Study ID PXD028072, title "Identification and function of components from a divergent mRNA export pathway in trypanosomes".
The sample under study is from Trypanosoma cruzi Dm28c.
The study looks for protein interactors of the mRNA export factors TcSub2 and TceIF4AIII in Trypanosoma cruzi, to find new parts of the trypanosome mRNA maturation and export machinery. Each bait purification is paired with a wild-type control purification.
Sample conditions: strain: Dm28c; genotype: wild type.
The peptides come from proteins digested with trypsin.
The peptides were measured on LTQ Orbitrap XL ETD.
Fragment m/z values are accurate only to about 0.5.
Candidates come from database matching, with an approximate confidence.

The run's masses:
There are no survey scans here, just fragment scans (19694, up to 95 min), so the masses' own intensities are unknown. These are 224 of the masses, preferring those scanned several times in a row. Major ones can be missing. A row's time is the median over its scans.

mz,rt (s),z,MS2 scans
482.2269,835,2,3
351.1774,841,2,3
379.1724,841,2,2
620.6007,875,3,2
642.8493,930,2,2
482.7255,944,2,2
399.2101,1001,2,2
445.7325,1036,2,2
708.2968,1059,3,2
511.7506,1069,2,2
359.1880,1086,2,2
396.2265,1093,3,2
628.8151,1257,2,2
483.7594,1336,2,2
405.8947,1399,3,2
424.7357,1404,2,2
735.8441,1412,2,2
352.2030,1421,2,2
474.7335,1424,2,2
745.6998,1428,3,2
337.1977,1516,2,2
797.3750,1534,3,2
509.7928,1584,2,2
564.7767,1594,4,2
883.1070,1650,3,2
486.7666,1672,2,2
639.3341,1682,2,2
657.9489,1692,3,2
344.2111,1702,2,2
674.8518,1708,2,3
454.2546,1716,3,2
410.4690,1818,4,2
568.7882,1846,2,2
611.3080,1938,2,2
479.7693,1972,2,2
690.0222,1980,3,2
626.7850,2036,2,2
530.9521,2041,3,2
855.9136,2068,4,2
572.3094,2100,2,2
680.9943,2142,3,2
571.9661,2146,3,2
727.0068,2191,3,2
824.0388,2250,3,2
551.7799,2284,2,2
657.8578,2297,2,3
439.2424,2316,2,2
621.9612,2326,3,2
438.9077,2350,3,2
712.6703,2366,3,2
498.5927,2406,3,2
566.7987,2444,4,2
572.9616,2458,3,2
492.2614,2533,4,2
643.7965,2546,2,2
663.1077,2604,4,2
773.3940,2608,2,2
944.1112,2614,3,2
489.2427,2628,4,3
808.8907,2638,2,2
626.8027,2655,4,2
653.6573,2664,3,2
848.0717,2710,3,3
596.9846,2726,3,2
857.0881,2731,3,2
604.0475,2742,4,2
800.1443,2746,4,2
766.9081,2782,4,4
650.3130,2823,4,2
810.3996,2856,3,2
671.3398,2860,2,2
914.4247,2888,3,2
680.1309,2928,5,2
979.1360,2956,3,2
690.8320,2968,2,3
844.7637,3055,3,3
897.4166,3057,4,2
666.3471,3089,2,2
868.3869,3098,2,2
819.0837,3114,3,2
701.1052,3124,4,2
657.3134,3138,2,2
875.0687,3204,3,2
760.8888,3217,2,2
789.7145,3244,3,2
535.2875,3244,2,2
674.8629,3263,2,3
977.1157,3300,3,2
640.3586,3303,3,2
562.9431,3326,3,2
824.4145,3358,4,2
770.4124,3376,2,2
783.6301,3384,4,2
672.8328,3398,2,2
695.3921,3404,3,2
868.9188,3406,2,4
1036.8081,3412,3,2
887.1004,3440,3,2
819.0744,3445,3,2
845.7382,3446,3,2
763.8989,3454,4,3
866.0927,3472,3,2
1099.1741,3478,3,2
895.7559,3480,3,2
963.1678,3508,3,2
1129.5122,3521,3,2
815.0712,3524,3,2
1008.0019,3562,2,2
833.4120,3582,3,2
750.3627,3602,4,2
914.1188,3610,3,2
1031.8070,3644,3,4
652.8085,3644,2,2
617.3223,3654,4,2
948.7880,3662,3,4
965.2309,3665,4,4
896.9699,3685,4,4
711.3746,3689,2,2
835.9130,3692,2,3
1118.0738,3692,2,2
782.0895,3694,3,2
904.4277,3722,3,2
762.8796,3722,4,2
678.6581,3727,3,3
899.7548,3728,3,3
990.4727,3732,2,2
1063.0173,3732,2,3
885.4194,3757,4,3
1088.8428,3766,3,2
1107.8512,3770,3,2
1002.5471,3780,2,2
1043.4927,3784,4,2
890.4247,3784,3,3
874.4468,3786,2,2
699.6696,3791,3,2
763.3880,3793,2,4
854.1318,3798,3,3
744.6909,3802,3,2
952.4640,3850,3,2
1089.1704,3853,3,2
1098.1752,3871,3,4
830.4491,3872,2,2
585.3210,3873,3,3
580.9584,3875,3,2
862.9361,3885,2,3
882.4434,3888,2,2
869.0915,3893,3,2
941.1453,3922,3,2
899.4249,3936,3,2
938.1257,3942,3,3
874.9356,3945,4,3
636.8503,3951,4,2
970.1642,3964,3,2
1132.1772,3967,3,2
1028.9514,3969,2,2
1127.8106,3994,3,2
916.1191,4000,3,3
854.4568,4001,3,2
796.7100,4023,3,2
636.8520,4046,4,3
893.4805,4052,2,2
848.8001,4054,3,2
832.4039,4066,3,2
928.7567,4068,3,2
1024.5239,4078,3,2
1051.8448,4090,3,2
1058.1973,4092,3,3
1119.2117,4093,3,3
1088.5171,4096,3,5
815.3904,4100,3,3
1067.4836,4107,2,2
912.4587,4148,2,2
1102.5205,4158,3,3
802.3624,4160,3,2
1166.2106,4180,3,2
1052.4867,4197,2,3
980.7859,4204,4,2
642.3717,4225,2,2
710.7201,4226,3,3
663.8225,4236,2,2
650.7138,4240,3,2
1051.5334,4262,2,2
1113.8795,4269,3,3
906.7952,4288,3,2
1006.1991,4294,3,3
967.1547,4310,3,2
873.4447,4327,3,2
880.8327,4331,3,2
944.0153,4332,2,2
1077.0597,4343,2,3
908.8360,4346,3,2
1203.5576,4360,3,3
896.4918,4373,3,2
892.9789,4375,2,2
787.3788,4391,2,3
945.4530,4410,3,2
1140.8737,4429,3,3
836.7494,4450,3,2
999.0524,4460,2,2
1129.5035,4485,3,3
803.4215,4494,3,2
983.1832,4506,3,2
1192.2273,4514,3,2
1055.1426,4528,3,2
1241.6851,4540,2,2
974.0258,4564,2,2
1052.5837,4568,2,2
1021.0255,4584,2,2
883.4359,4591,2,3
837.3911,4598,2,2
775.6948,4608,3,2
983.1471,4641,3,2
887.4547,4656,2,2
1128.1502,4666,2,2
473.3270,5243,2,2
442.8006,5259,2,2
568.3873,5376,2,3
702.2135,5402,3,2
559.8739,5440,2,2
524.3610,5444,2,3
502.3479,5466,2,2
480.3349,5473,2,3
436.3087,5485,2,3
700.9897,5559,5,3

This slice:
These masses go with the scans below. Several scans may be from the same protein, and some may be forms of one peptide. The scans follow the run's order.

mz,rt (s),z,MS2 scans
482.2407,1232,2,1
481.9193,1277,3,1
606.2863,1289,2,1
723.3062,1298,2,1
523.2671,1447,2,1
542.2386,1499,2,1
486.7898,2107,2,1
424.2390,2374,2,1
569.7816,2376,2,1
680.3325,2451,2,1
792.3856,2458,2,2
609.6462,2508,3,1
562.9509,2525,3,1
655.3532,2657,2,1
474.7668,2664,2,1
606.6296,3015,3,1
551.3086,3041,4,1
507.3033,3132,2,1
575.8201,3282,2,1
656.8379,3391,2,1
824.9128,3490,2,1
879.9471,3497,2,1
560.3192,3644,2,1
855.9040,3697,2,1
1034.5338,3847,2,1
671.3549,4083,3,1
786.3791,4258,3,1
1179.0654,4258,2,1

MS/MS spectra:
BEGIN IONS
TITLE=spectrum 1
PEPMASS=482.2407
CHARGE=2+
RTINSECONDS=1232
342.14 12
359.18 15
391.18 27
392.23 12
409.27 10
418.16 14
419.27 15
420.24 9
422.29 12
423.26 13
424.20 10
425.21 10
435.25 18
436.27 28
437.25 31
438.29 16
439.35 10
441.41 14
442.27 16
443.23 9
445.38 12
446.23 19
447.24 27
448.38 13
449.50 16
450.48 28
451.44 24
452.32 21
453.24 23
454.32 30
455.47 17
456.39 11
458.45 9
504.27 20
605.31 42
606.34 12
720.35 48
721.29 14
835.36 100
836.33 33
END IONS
Fragment assignments: {"342.14": "b3-NH3", "359.18": "b3", "391.18": "y3", "418.16": "y7(2+)", "442.27": "b4-H2O", "504.27": "y4", "605.31": "y5", "606.34": "y5+i", "720.35": "y6", "721.29": "y6+i", "835.36": "y7", "836.33": "y7+i"}
Proposed sequence: KDDTLSER (confidence 0.95)

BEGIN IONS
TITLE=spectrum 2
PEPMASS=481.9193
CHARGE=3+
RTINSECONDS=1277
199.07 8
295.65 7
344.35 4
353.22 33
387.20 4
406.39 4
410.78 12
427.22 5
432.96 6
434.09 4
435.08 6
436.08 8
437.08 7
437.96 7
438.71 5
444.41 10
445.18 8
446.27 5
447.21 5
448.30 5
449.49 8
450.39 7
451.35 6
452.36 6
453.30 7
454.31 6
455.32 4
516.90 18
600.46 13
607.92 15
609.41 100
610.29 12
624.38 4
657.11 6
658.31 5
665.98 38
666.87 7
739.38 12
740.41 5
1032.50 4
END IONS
Fragment assignments: {"199.07": "a2", "295.65": "y5(2+)", "353.22": "y6(2+)", "410.78": "y7(2+)", "444.41": "y12(3+) or y4-H2O", "516.90": "y9(2+)", "600.46": "y11-H2O(2+)", "609.41": "y11(2+)", "624.38": "b6", "665.98": "y12(2+)", "739.38": "b7", "740.41": "b7+i", "1032.50": "y9"}
Proposed sequence: ILGKPDDDKNNSK (confidence 0.99)

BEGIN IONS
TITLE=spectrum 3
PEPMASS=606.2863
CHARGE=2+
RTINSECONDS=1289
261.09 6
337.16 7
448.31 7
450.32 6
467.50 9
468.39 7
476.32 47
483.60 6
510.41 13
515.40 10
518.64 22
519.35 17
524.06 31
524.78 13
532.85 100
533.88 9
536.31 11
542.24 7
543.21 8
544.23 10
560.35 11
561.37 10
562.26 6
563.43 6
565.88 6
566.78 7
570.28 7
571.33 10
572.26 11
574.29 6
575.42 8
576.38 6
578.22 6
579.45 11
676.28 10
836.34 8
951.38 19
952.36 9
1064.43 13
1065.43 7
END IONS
Fragment assignments: {"261.09": "y2", "337.16": "b3", "476.32": "b9(2+)", "532.85": "b10(2+)", "536.31": "b5", "542.24": "y10(2+)", "676.28": "y6", "836.34": "b8", "951.38": "b9", "952.36": "b9+i", "1064.43": "b10"}
Proposed sequence: KHAAQANDDLE (confidence 0.99)

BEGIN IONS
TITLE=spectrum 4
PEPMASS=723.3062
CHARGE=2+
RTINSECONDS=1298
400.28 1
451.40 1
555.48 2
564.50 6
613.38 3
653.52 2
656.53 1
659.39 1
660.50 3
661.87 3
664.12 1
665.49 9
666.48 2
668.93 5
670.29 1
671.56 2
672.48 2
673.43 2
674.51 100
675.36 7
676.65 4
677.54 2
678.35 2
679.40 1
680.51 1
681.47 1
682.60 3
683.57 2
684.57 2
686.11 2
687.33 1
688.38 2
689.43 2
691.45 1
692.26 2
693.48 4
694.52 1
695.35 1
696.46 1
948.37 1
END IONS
Fragment assignments: none
Proposed sequence: not identified

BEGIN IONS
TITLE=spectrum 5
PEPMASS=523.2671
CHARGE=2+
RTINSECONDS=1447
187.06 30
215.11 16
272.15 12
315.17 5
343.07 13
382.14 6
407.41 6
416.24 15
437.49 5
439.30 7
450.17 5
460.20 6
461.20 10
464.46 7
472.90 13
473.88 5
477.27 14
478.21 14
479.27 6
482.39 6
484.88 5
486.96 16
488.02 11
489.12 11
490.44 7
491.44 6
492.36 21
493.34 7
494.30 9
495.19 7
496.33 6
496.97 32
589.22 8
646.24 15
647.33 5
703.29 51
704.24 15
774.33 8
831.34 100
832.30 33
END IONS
Fragment assignments: {"187.06": "a2", "215.11": "b2", "272.15": "b3", "343.07": "b4", "382.14": "b5-H2O", "416.24": "y11(2+)", "439.30": "b6-H2O", "461.20": "y5", "472.90": "y12(2+)", "589.22": "y7", "646.24": "y8", "647.33": "y8+i", "703.29": "y9", "704.24": "y9+i", "774.33": "y10", "831.34": "y11", "832.30": "y11+i"}
Proposed sequence: TLGAGGAGGAGEK (confidence 0.99)

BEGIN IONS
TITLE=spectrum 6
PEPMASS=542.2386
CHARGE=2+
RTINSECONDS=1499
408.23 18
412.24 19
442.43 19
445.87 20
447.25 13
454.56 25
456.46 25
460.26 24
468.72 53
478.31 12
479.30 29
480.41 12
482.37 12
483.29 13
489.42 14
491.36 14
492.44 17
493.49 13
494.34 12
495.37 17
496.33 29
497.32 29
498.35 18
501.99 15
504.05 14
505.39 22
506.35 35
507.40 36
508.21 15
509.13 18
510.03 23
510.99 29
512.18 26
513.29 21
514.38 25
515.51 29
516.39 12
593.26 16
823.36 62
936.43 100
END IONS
Relative to scan 3, this peptide measures about 128.10 Da lighter. Moved by the same mass, divided by the ion's charge: that scan's b5 to 408.23 (b4 here), b9 to 823.36 (b8 here), b10 to 936.43 (b9 here), b10(2+) to 468.72 (b9(2+) here).
Fragment assignments: {"408.23": "b4", "468.72": "b9(2+)", "479.30": "b5", "480.41": "b5+i", "491.36": "y4", "593.26": "b6", "823.36": "b8", "936.43": "b9"}
Proposed sequence: HAAQANDDLE (confidence 0.98)

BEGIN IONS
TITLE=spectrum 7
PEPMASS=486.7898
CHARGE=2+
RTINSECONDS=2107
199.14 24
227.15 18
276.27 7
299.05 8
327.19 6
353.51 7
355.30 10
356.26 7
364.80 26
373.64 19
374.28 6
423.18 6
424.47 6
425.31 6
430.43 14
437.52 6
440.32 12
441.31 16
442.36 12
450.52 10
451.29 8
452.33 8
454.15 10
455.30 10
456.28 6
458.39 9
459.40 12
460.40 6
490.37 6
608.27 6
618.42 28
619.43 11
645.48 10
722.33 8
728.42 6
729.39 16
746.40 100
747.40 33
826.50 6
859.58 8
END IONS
Fragment assignments: {"199.14": "a2", "227.15": "b2", "276.27": "y2", "327.19": "a3", "355.30": "b3", "364.80": "y6-H2O(2+)", "430.43": "y7(2+)", "455.30": "a4", "490.37": "y4", "618.42": "y5", "619.43": "y5+i", "728.42": "y6-H2O", "729.39": "y6-NH3", "746.40": "y6", "747.40": "y6+i", "826.50": "b7", "859.58": "y7"}
Proposed sequence: LLQQTLEK (confidence 0.99)

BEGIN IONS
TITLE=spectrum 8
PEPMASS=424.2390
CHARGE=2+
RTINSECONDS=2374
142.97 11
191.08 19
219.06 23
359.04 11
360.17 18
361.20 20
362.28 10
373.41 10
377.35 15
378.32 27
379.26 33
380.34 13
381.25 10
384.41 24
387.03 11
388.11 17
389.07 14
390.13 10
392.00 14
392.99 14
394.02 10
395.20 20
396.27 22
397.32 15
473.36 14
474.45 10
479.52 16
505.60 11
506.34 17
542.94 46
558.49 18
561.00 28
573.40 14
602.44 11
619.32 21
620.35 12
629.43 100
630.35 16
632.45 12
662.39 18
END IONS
Fragment assignments: {"191.08": "a2", "219.06": "b2", "361.20": "b4", "373.41": "y3", "558.49": "y5", "629.43": "y6", "630.35": "y6+i"}
Proposed sequence: SMAANILK (confidence 0.80); else something else (confidence 0.20)

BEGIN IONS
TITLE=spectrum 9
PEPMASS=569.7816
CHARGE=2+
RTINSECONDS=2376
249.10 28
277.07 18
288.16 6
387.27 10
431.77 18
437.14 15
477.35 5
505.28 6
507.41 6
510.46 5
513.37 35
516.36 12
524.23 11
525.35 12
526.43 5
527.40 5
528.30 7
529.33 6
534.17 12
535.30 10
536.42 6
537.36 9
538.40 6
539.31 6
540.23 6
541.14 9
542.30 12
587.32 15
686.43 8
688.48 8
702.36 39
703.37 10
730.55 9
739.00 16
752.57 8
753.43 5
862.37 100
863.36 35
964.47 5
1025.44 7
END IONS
Fragment assignments: {"249.10": "a2", "277.07": "b2", "288.16": "y2", "387.27": "y3", "431.77": "y7(2+)", "437.14": "b3", "513.37": "y8(2+)", "516.36": "y4", "524.23": "a4", "534.17": "b4-H2O", "587.32": "y5", "702.36": "y6", "703.37": "y6+i", "862.37": "y7", "863.36": "y7+i", "964.47": "b8", "1025.44": "y8"}
Proposed sequence: IYC(cam)DAEVIR (confidence 0.99)

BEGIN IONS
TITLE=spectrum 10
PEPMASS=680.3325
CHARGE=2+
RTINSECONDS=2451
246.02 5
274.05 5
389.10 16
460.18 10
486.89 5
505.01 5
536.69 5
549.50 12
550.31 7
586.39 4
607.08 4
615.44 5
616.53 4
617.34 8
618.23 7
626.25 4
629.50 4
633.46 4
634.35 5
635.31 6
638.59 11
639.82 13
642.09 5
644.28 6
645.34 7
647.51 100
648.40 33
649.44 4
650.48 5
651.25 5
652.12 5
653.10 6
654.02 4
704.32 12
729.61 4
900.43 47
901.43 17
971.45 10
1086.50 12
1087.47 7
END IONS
Fragment assignments: {"246.02": "a2", "274.05": "b2", "389.10": "b3", "460.18": "b4", "617.34": "y7", "704.32": "y8", "900.43": "y10", "901.43": "y10+i", "971.45": "y11", "1086.50": "y12", "1087.47": "y12+i"}
Proposed sequence: C(cam)LDAPVSGGDIGAK (confidence 0.90)

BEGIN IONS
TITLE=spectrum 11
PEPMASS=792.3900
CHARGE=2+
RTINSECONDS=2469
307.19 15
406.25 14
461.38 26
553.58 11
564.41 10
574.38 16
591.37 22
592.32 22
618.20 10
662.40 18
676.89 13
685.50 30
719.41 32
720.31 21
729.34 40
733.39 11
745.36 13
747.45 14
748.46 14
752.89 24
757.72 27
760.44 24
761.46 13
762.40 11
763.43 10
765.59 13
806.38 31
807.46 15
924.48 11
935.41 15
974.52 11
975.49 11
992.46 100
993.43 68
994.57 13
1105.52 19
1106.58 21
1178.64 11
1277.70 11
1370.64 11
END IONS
Fragment assignments: {"307.19": "y2", "406.25": "y3", "461.38": "b4-H2O", "553.58": "y11(2+)", "564.41": "a5", "574.38": "b5-H2O", "591.37": "y5", "592.32": "b5", "662.40": "y6", "685.50": "y13(2+)", "719.41": "y7", "760.44": "b7-H2O", "761.46": "b7-H2O+i", "806.38": "y8", "807.46": "y8+i", "935.41": "y9", "974.52": "y10-H2O", "992.46": "y10", "1105.52": "y11", "1178.64": "b12", "1277.70": "b13"}
Proposed sequence: TITYIGESGAGQVC(cam)K (confidence 0.99)

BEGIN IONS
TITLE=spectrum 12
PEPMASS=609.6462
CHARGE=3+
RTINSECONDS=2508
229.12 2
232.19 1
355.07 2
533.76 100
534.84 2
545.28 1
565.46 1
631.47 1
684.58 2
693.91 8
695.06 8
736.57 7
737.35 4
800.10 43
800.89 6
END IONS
Fragment assignments: {"229.12": "b2", "232.19": "y2", "533.76": "y15(3+)", "545.28": "y5", "695.06": "y13(2+)", "800.10": "y15(2+)"}
Proposed sequence: VEPLGDTTVVRDPTDGR (confidence 0.90)

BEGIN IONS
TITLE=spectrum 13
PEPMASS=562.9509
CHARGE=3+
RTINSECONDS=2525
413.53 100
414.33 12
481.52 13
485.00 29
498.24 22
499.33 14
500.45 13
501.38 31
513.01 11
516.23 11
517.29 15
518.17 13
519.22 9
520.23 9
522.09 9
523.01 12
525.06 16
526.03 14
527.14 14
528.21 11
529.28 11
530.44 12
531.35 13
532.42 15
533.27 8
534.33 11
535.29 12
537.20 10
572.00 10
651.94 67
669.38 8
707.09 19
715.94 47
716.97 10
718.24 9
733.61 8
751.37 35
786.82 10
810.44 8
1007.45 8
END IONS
Fragment assignments: {"501.38": "y12(3+)", "527.14": "b6-H2O", "572.00": "y9(2+)", "651.94": "y10(2+)", "715.94": "y11(2+)", "751.37": "y12(2+)", "786.82": "y13(2+)"}
Proposed sequence: GGAAQC(cam)WTLDVKPQR (confidence 0.90)

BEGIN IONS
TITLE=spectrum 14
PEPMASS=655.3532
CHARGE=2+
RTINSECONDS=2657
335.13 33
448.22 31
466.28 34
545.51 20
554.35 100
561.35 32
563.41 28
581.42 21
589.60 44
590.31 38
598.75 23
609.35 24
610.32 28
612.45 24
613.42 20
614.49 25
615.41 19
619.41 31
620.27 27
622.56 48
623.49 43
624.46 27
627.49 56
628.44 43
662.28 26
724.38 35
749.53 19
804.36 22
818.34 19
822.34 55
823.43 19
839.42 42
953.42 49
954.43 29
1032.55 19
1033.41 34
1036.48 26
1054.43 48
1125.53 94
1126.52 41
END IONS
Fragment assignments: {"335.13": "y3", "448.22": "y4", "561.35": "y5", "563.41": "y10(2+)", "598.75": "y11(2+)", "724.38": "y6", "839.42": "y7", "953.42": "y8", "954.43": "y8+i", "1036.48": "y9-H2O", "1054.43": "y9", "1125.53": "y10", "1126.52": "y10+i"}
Proposed sequence: IAATNDYILSTK (confidence 0.99)

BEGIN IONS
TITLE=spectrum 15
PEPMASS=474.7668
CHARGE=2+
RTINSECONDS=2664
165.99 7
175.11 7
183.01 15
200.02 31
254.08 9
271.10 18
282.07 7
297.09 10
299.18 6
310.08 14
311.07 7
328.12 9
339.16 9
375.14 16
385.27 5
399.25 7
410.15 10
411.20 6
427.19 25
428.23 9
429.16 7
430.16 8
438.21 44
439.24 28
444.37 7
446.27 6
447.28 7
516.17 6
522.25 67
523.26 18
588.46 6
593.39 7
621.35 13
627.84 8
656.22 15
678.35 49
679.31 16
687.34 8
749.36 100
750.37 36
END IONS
Fragment assignments: {"175.11": "y1", "183.01": "b2-NH3", "200.02": "b2", "254.08": "b3-NH3", "271.10": "b3", "310.08": "b4-H2O", "328.12": "b4", "375.14": "y3", "399.25": "a5", "410.15": "b5-NH3", "427.19": "b5", "428.23": "b5+i", "430.16": "y8-H2O(2+)", "522.25": "y4", "523.26": "y4+i", "621.35": "y5", "678.35": "y6", "679.31": "y6+i", "749.36": "y7", "750.37": "y7+i"}
Proposed sequence: AQAGVFSLR (confidence 0.99)

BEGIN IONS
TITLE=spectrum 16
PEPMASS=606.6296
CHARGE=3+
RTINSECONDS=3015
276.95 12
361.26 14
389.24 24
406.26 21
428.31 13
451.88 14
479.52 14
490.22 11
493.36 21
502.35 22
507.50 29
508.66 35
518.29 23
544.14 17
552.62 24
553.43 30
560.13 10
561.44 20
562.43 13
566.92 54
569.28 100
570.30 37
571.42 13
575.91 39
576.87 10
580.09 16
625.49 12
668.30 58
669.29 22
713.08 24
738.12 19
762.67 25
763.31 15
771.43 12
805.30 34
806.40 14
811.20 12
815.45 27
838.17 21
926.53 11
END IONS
Fragment assignments: {"406.26": "y4", "451.88": "b7(2+)", "493.36": "b8-H2O(2+)", "502.35": "b8(2+)", "507.50": "y9(2+)", "566.92": "b9-H2O(2+)", "569.28": "y5", "570.30": "y5+i", "575.91": "b9(2+)", "625.49": "b10(2+)", "668.30": "y6", "669.29": "y6+i", "771.43": "y13(2+)", "805.30": "b6", "806.40": "b6+i", "815.45": "y7"}
Proposed sequence: FEVHEYPTFVYTTGK (confidence 0.99)

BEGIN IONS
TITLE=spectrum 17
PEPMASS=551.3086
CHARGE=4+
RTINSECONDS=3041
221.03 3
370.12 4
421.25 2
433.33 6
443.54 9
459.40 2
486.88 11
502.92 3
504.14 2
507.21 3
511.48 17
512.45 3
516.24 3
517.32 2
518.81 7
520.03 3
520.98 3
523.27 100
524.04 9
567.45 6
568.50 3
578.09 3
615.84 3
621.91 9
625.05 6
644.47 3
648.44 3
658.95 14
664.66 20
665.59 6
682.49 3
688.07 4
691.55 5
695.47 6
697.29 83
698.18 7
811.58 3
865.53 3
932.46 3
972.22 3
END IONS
Fragment assignments: {"433.33": "y8(2+)", "511.48": "y10(2+)", "567.45": "y5", "621.91": "y17(3+)", "625.05": "y12(2+)", "658.95": "y18-H2O(3+)", "664.66": "y18(3+)", "695.47": "y6", "697.29": "y19(3+)", "865.53": "y8", "972.22": "b18(2+)"}
Proposed sequence: IPELKEEDNLGVAVQHAVLK (confidence 0.99)

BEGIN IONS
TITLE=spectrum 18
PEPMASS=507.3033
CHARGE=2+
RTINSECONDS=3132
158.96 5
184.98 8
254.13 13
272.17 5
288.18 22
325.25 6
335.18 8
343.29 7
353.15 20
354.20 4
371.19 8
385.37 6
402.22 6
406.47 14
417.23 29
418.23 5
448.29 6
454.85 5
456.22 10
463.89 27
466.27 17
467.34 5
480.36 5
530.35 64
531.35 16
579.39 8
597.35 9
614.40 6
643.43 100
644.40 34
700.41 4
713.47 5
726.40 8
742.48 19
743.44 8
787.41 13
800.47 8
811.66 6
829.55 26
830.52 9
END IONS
Fragment assignments: {"184.98": "b2", "254.13": "b3-H2O", "272.17": "b3", "288.18": "y2", "343.29": "a4", "353.15": "b4-H2O", "371.19": "b4", "406.47": "y7-H2O(2+)", "417.23": "y3", "418.23": "y3+i", "463.89": "y8(2+)", "466.27": "b5-H2O", "467.34": "b5-H2O+i", "530.35": "y4", "531.35": "y4+i", "579.39": "b6-H2O", "597.35": "b6", "643.43": "y5", "644.40": "y5+i", "726.40": "b7", "742.48": "y6", "743.44": "y6+i", "829.55": "y7", "830.52": "y7+i"}
Proposed sequence: SPSVLLELR (confidence 0.99)

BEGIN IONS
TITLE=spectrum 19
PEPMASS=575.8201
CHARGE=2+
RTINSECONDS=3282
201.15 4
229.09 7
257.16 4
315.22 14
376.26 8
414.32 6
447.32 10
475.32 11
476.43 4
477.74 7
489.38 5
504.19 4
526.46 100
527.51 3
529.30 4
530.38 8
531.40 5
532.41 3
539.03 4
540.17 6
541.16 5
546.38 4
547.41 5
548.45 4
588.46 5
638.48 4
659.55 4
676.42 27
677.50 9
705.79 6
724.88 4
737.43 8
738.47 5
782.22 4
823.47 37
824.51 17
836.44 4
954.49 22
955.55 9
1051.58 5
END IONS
Fragment assignments: {"201.15": "y2-NH3", "315.22": "y3", "414.32": "y4", "447.32": "a4", "475.32": "b4", "476.43": "b4+i", "477.74": "y8(2+)", "526.46": "y9(2+)", "546.38": "a5", "676.42": "y6", "677.50": "y6+i", "737.43": "b6", "738.47": "b6+i", "823.47": "y7", "824.51": "y7+i", "836.44": "b7", "954.49": "y8", "955.55": "y8+i", "1051.58": "y9"}
Proposed sequence: VPMFVYVPAK (confidence 0.99)

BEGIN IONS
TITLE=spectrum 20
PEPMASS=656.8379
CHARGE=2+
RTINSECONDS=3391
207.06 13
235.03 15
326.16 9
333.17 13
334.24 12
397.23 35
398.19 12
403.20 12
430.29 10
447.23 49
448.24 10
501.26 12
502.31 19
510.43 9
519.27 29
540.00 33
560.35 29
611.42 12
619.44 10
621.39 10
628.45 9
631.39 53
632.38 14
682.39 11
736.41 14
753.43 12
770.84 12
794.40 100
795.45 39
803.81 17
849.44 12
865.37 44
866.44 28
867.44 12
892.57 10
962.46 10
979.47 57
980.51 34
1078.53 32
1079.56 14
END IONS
Fragment assignments: {"207.06": "a2", "235.03": "b2", "333.17": "y2", "430.29": "b4-H2O or y3-NH3", "447.23": "y3", "448.24": "b4", "501.26": "b5-H2O", "502.31": "b5-NH3", "519.27": "b5", "540.00": "y9(2+)", "560.35": "y4", "631.39": "y5", "632.38": "y5+i", "682.39": "b6", "736.41": "b7-NH3", "753.43": "b7", "794.40": "y6", "795.45": "y6+i", "849.44": "b8-NH3", "865.37": "y7", "866.44": "b8", "867.44": "b8+i", "962.46": "b9-H2O or y8-NH3", "979.47": "y8", "1078.53": "y9", "1079.56": "y9+i"}
Proposed sequence: SFVNAYALNWK (confidence 0.99)

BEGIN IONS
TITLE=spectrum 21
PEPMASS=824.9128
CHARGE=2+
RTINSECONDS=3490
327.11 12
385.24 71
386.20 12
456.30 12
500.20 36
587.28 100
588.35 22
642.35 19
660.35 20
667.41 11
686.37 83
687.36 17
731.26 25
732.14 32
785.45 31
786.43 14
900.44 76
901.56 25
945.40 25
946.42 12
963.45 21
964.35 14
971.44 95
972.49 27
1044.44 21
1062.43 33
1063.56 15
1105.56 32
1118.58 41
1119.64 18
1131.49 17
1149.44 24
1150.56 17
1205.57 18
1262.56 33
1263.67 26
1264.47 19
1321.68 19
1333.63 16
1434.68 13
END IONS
Fragment assignments: {"385.24": "y3", "386.20": "y3+i", "500.20": "y4", "587.28": "y5", "588.35": "y5+i", "660.35": "b7-H2O", "667.41": "y13(2+)", "686.37": "y6", "687.36": "y6+i", "731.26": "b8-H2O", "732.14": "y14(2+)", "785.45": "y7", "786.43": "y7+i", "900.44": "y8", "901.56": "y8+i", "945.40": "b10-H2O", "946.42": "b10-H2O+i", "963.45": "b10", "964.35": "b10+i", "971.44": "y9", "972.49": "y9+i", "1044.44": "b11-H2O", "1062.43": "b11", "1063.56": "b11+i", "1118.58": "y10", "1119.64": "y10+i", "1131.49": "b12-H2O", "1149.44": "b12", "1150.56": "b12+i", "1205.57": "y11", "1262.56": "y12", "1263.67": "y12+i", "1333.63": "y13"}
Proposed sequence: SVEAGSFADVVSDPLR (confidence 0.99)

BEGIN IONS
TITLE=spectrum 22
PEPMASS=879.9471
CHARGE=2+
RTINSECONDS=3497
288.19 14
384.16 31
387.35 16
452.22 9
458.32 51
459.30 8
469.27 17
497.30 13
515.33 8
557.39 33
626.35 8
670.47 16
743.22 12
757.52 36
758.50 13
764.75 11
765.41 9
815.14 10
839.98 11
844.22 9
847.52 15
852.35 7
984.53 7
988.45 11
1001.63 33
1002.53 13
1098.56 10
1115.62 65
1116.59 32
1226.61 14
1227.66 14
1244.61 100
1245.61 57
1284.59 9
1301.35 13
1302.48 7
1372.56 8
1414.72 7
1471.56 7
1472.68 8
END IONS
Fragment assignments: {"288.19": "y2", "384.16": "b4-H2O", "387.35": "y3", "458.32": "y4", "459.30": "y4+i", "497.30": "b5-H2O", "515.33": "b5", "557.39": "y5", "626.35": "b6-H2O", "670.47": "y6", "757.52": "y7", "758.50": "y7+i", "1001.63": "y9", "1002.53": "y9+i", "1098.56": "y10-NH3", "1115.62": "y10", "1116.59": "y10+i", "1226.61": "y11-H2O", "1244.61": "y11", "1245.61": "y11+i", "1284.59": "b12-NH3", "1372.56": "b13", "1414.72": "y13", "1471.56": "b14", "1472.68": "b14+i"}
Proposed sequence: ETNGIENEDSLVAVLR (confidence 0.99)

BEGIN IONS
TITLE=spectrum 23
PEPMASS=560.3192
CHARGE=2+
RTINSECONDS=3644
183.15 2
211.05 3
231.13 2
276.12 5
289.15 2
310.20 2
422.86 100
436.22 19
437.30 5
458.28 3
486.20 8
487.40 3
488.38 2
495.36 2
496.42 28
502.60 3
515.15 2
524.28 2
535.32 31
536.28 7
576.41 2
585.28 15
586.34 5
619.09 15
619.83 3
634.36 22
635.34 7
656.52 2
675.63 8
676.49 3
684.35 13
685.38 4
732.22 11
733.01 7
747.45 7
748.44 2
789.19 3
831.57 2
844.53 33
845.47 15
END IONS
Fragment assignments: {"276.12": "b3", "289.15": "y2", "422.86": "y7(2+)", "436.22": "y3", "437.30": "y3+i", "458.28": "a5", "486.20": "b5", "487.40": "b5+i", "496.42": "y8(2+)", "535.32": "y4", "536.28": "y4+i", "585.28": "b6", "586.34": "b6+i", "634.36": "y5", "635.34": "y5+i", "684.35": "b7", "685.38": "b7+i", "747.45": "y6", "748.44": "y6+i", "831.57": "b8", "844.53": "y7", "845.47": "y7+i"}
Proposed sequence: AGFPLVVFNR (confidence 0.99)

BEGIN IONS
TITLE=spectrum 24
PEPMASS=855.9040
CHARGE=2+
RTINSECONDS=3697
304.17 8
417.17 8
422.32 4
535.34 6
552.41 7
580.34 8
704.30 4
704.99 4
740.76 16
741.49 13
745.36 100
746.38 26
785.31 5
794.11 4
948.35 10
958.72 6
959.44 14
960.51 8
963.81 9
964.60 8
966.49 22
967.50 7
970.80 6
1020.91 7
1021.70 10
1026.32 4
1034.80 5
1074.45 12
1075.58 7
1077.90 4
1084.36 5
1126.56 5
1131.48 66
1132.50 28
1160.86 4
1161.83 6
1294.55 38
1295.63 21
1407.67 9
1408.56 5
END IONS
Fragment assignments: {"304.17": "b3", "417.17": "b4", "552.41": "a5", "580.34": "b5", "704.30": "y12(2+)", "745.36": "y6", "746.38": "y6+i", "948.35": "b9-H2O", "959.44": "y8", "960.51": "y8+i", "966.49": "b9", "967.50": "b9+i", "1074.45": "y9", "1075.58": "y9+i", "1131.48": "y10", "1132.50": "y10+i", "1294.55": "y11", "1295.63": "y11+i", "1407.67": "y12", "1408.56": "y12+i"}
Proposed sequence: FGVLYGDDVPEDWAK (confidence 0.99)

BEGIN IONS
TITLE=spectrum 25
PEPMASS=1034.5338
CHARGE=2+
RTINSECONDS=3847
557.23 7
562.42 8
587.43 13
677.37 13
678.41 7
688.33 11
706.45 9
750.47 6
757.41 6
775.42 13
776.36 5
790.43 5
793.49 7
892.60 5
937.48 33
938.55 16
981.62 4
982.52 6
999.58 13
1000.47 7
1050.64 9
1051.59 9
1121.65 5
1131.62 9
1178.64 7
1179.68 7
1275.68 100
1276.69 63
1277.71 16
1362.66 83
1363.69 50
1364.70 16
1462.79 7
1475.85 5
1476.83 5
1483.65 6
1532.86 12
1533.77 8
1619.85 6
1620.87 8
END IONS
Fragment assignments: {"562.42": "y5", "677.37": "y6", "688.33": "b7-H2O", "706.45": "b7", "775.42": "b8-H2O", "790.43": "y7", "793.49": "b8", "937.48": "y8", "938.55": "y8+i", "1050.64": "y9", "1121.65": "y10", "1131.62": "b12", "1178.64": "y11", "1275.68": "y12", "1276.69": "y12+i", "1362.66": "y13", "1363.69": "y13+i", "1475.85": "y14", "1476.83": "y14+i", "1532.86": "y15", "1533.77": "y15+i", "1619.85": "y16", "1620.87": "b16"}
Proposed sequence: EGVYSGISPGAIFIDNSTIK (confidence 0.99)

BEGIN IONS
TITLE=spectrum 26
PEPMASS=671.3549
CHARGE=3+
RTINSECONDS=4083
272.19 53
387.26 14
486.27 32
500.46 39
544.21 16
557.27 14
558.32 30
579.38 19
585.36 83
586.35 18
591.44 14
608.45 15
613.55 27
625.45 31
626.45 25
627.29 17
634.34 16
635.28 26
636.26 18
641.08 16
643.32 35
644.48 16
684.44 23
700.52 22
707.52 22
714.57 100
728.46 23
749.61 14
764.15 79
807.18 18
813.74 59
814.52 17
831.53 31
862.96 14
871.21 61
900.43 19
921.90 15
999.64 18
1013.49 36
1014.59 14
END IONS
Fragment assignments: {"272.19": "y2", "387.26": "y3", "486.27": "y4", "500.46": "y9(2+)", "557.27": "y10(2+)", "585.36": "y5", "586.35": "y5+i", "591.44": "b10(2+)", "684.44": "y6", "714.57": "b12(2+)", "764.15": "b13(2+)", "813.74": "b14(2+)", "831.53": "y7", "871.21": "b15(2+)", "900.43": "b7", "999.64": "y9", "1013.49": "b8", "1014.59": "b8+i"}
Proposed sequence: YHIELDELPAFVVVDPR (confidence 0.99)

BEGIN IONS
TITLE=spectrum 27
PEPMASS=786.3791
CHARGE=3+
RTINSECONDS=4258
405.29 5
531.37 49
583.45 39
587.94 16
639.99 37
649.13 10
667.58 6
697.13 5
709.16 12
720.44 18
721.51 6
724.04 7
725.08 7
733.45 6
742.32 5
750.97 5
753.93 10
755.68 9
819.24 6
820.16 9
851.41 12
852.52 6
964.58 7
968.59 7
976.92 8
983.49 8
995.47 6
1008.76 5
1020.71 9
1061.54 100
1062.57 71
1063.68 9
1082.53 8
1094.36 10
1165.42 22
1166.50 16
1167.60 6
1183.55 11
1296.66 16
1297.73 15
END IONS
Fragment assignments: {"531.37": "y9(2+)", "583.45": "b11-H2O(2+)", "587.94": "y10(2+)", "639.99": "b12-H2O(2+)", "649.13": "b12(2+)", "720.44": "y6", "721.51": "y6+i", "753.93": "b14(2+)", "851.41": "y7", "852.52": "y7+i", "964.58": "y8", "976.92": "b18(2+)", "983.49": "b9", "1020.71": "y18(2+)", "1061.54": "y9", "1062.57": "y9+i", "1082.53": "b10", "1094.36": "y19(2+)", "1183.55": "b11", "1296.66": "b12", "1297.73": "b12+i"}
Proposed sequence: AVFDYNSDAVTLPLMDSIEEK (confidence 0.99)

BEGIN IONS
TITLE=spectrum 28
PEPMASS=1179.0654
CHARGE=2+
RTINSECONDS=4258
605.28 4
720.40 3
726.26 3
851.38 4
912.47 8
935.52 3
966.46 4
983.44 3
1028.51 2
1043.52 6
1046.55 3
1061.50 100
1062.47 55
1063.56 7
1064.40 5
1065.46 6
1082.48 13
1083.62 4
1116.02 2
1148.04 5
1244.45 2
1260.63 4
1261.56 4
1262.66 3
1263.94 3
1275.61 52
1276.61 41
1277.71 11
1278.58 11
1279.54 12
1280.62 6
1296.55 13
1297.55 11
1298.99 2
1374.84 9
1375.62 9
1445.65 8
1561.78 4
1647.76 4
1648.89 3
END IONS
The same neutral mass as scan 27, at another charge and at about the same time. Shared peaks include scan 27's b9, b10, b12, y6, y7 and y9.
Fragment assignments: {"605.28": "y5", "720.40": "y6", "851.38": "y7", "912.47": "b8", "966.46": "b9-NH3", "983.44": "b9", "1043.52": "y9-H2O", "1061.50": "y9", "1062.47": "y9+i", "1065.46": "b10-NH3", "1082.48": "b10", "1083.62": "b10+i", "1275.61": "y11", "1276.61": "y11+i", "1279.54": "b12-NH3", "1280.62": "b12-NH3+i", "1296.55": "b12", "1297.55": "b12+i", "1374.84": "y12", "1375.62": "b13-H2O", "1445.65": "y13", "1647.76": "y15", "1648.89": "y15+i"}
Proposed sequence: AVFDYNSDAVTLPLMDSIEEK (confidence 0.90)

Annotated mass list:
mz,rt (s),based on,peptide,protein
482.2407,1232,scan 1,KDDTLSER,Putative signal peptide peptidase (A0A2V2VRT0)
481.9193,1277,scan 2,ILGKPDDDKNNSK,Putative proteasome activator protein pa26 (A0A2V2WSB8)
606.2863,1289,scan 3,KHAAQANDDLE,Putative calpain-like cysteine peptidase (A0A2V2VJT6)
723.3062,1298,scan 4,unknown,-
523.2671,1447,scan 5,TLGAGGAGGAGEK,Putative proteasome activator protein pa26 (A0A2V2WSB8)
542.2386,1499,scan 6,HAAQANDDLE,Putative calpain-like cysteine peptidase (A0A2V2VJT6)
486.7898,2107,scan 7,LLQQTLEK,Putative signal peptide peptidase (A0A2V2VRT0)
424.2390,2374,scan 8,SMAANILK (uncertain),"2-hydroxy-3-oxopropionate reductase (V5DD27), if the peptide is right"
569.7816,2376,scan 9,IYC(cam)DAEVIR,Putative proteasome activator protein pa26 (A0A2V2WSB8)
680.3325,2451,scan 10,C(cam)LDAPVSGGDIGAK,2-hydroxy-3-oxopropionate reductase (V5DD27)
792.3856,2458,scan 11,TITYIGESGAGQVC(cam)K,2-hydroxy-3-oxopropionate reductase (V5DD27)
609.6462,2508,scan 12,VEPLGDTTVVRDPTDGR,Putative calpain-like cysteine peptidase (A0A2V2VJT6)
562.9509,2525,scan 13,GGAAQC(cam)WTLDVKPQR,2-hydroxy-3-oxopropionate reductase (V5DD27)
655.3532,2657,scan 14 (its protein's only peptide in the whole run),IAATNDYILSTK,Uncharacterized protein (V5BFN7) (rests on one peptide)
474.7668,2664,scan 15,AQAGVFSLR,Putative proteasome activator protein pa26 (A0A2V2WSB8)
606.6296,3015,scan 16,FEVHEYPTFVYTTGK,Protein disulfide isomerase (V5ASA4)
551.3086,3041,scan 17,IPELKEEDNLGVAVQHAVLK,Putative proteasome activator protein pa26 (A0A2V2WSB8)
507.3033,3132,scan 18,SPSVLLELR,Putative proteasome activator protein pa26 (A0A2V2WSB8)
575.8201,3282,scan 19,VPMFVYVPAK,Protein disulfide isomerase (V5ASA4)
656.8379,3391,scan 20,SFVNAYALNWK,Putative proteasome activator protein pa26 (A0A2V2WSB8)
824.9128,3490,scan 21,SVEAGSFADVVSDPLR,Protein disulfide isomerase (V5ASA4)
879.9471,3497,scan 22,ETNGIENEDSLVAVLR,Putative signal peptide peptidase (A0A2V2VRT0)
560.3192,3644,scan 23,AGFPLVVFNR,2-hydroxy-3-oxopropionate reductase (V5DD27)
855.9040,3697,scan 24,FGVLYGDDVPEDWAK,Protein disulfide isomerase (V5ASA4)
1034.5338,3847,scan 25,EGVYSGISPGAIFIDNSTIK,2-hydroxy-3-oxopropionate reductase (V5DD27)
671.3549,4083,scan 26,YHIELDELPAFVVVDPR,Protein disulfide isomerase (V5ASA4)
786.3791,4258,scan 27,AVFDYNSDAVTLPLMDSIEEK,Putative signal peptide peptidase (A0A2V2VRT0)
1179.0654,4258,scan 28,AVFDYNSDAVTLPLMDSIEEK,Putative signal peptide peptidase (A0A2V2VRT0)

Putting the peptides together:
- Scans 1, 7, 22, 27 and 28: 4 peptides of Putative signal peptide peptidase (C4B63_10g99, A0A2V2VRT0). These scans cover residues 35-42 and 288-332 of its 363 residues.
- Scans 2, 5, 9, 15, 17, 18 and 20: 7 peptides of Putative proteasome activator protein pa26 (C3747_62g182, A0A2V2WSB8). These scans cover residues 81-89, 96-115, 124-136, 142-150, 163-175, 180-188 and 211-221 of its 235 residues.
- Scans 3, 6 and 12: 3 peptides of Putative calpain-like cysteine peptidase (C4B63_22g764c, A0A2V2VJT6). These scans cover residues 74-90 and 137-147 of its 147 residues.
- Scans 10, 11, 13, 23 and 25: 5 peptides of 2-hydroxy-3-oxopropionate reductase (TCDM_06272, V5DD27). These scans cover residues 24-33, 80-99, 118-131, 159-173 and 210-224 of its 302 residues. Scan 8 may belong here too.
- Scans 16, 19, 21, 24 and 26: 5 peptides of Protein disulfide isomerase (TCDM_08446, V5ASA4). These scans cover residues 116-130, 156-171, 184-193, 226-240 and 405-421 of its 536 residues.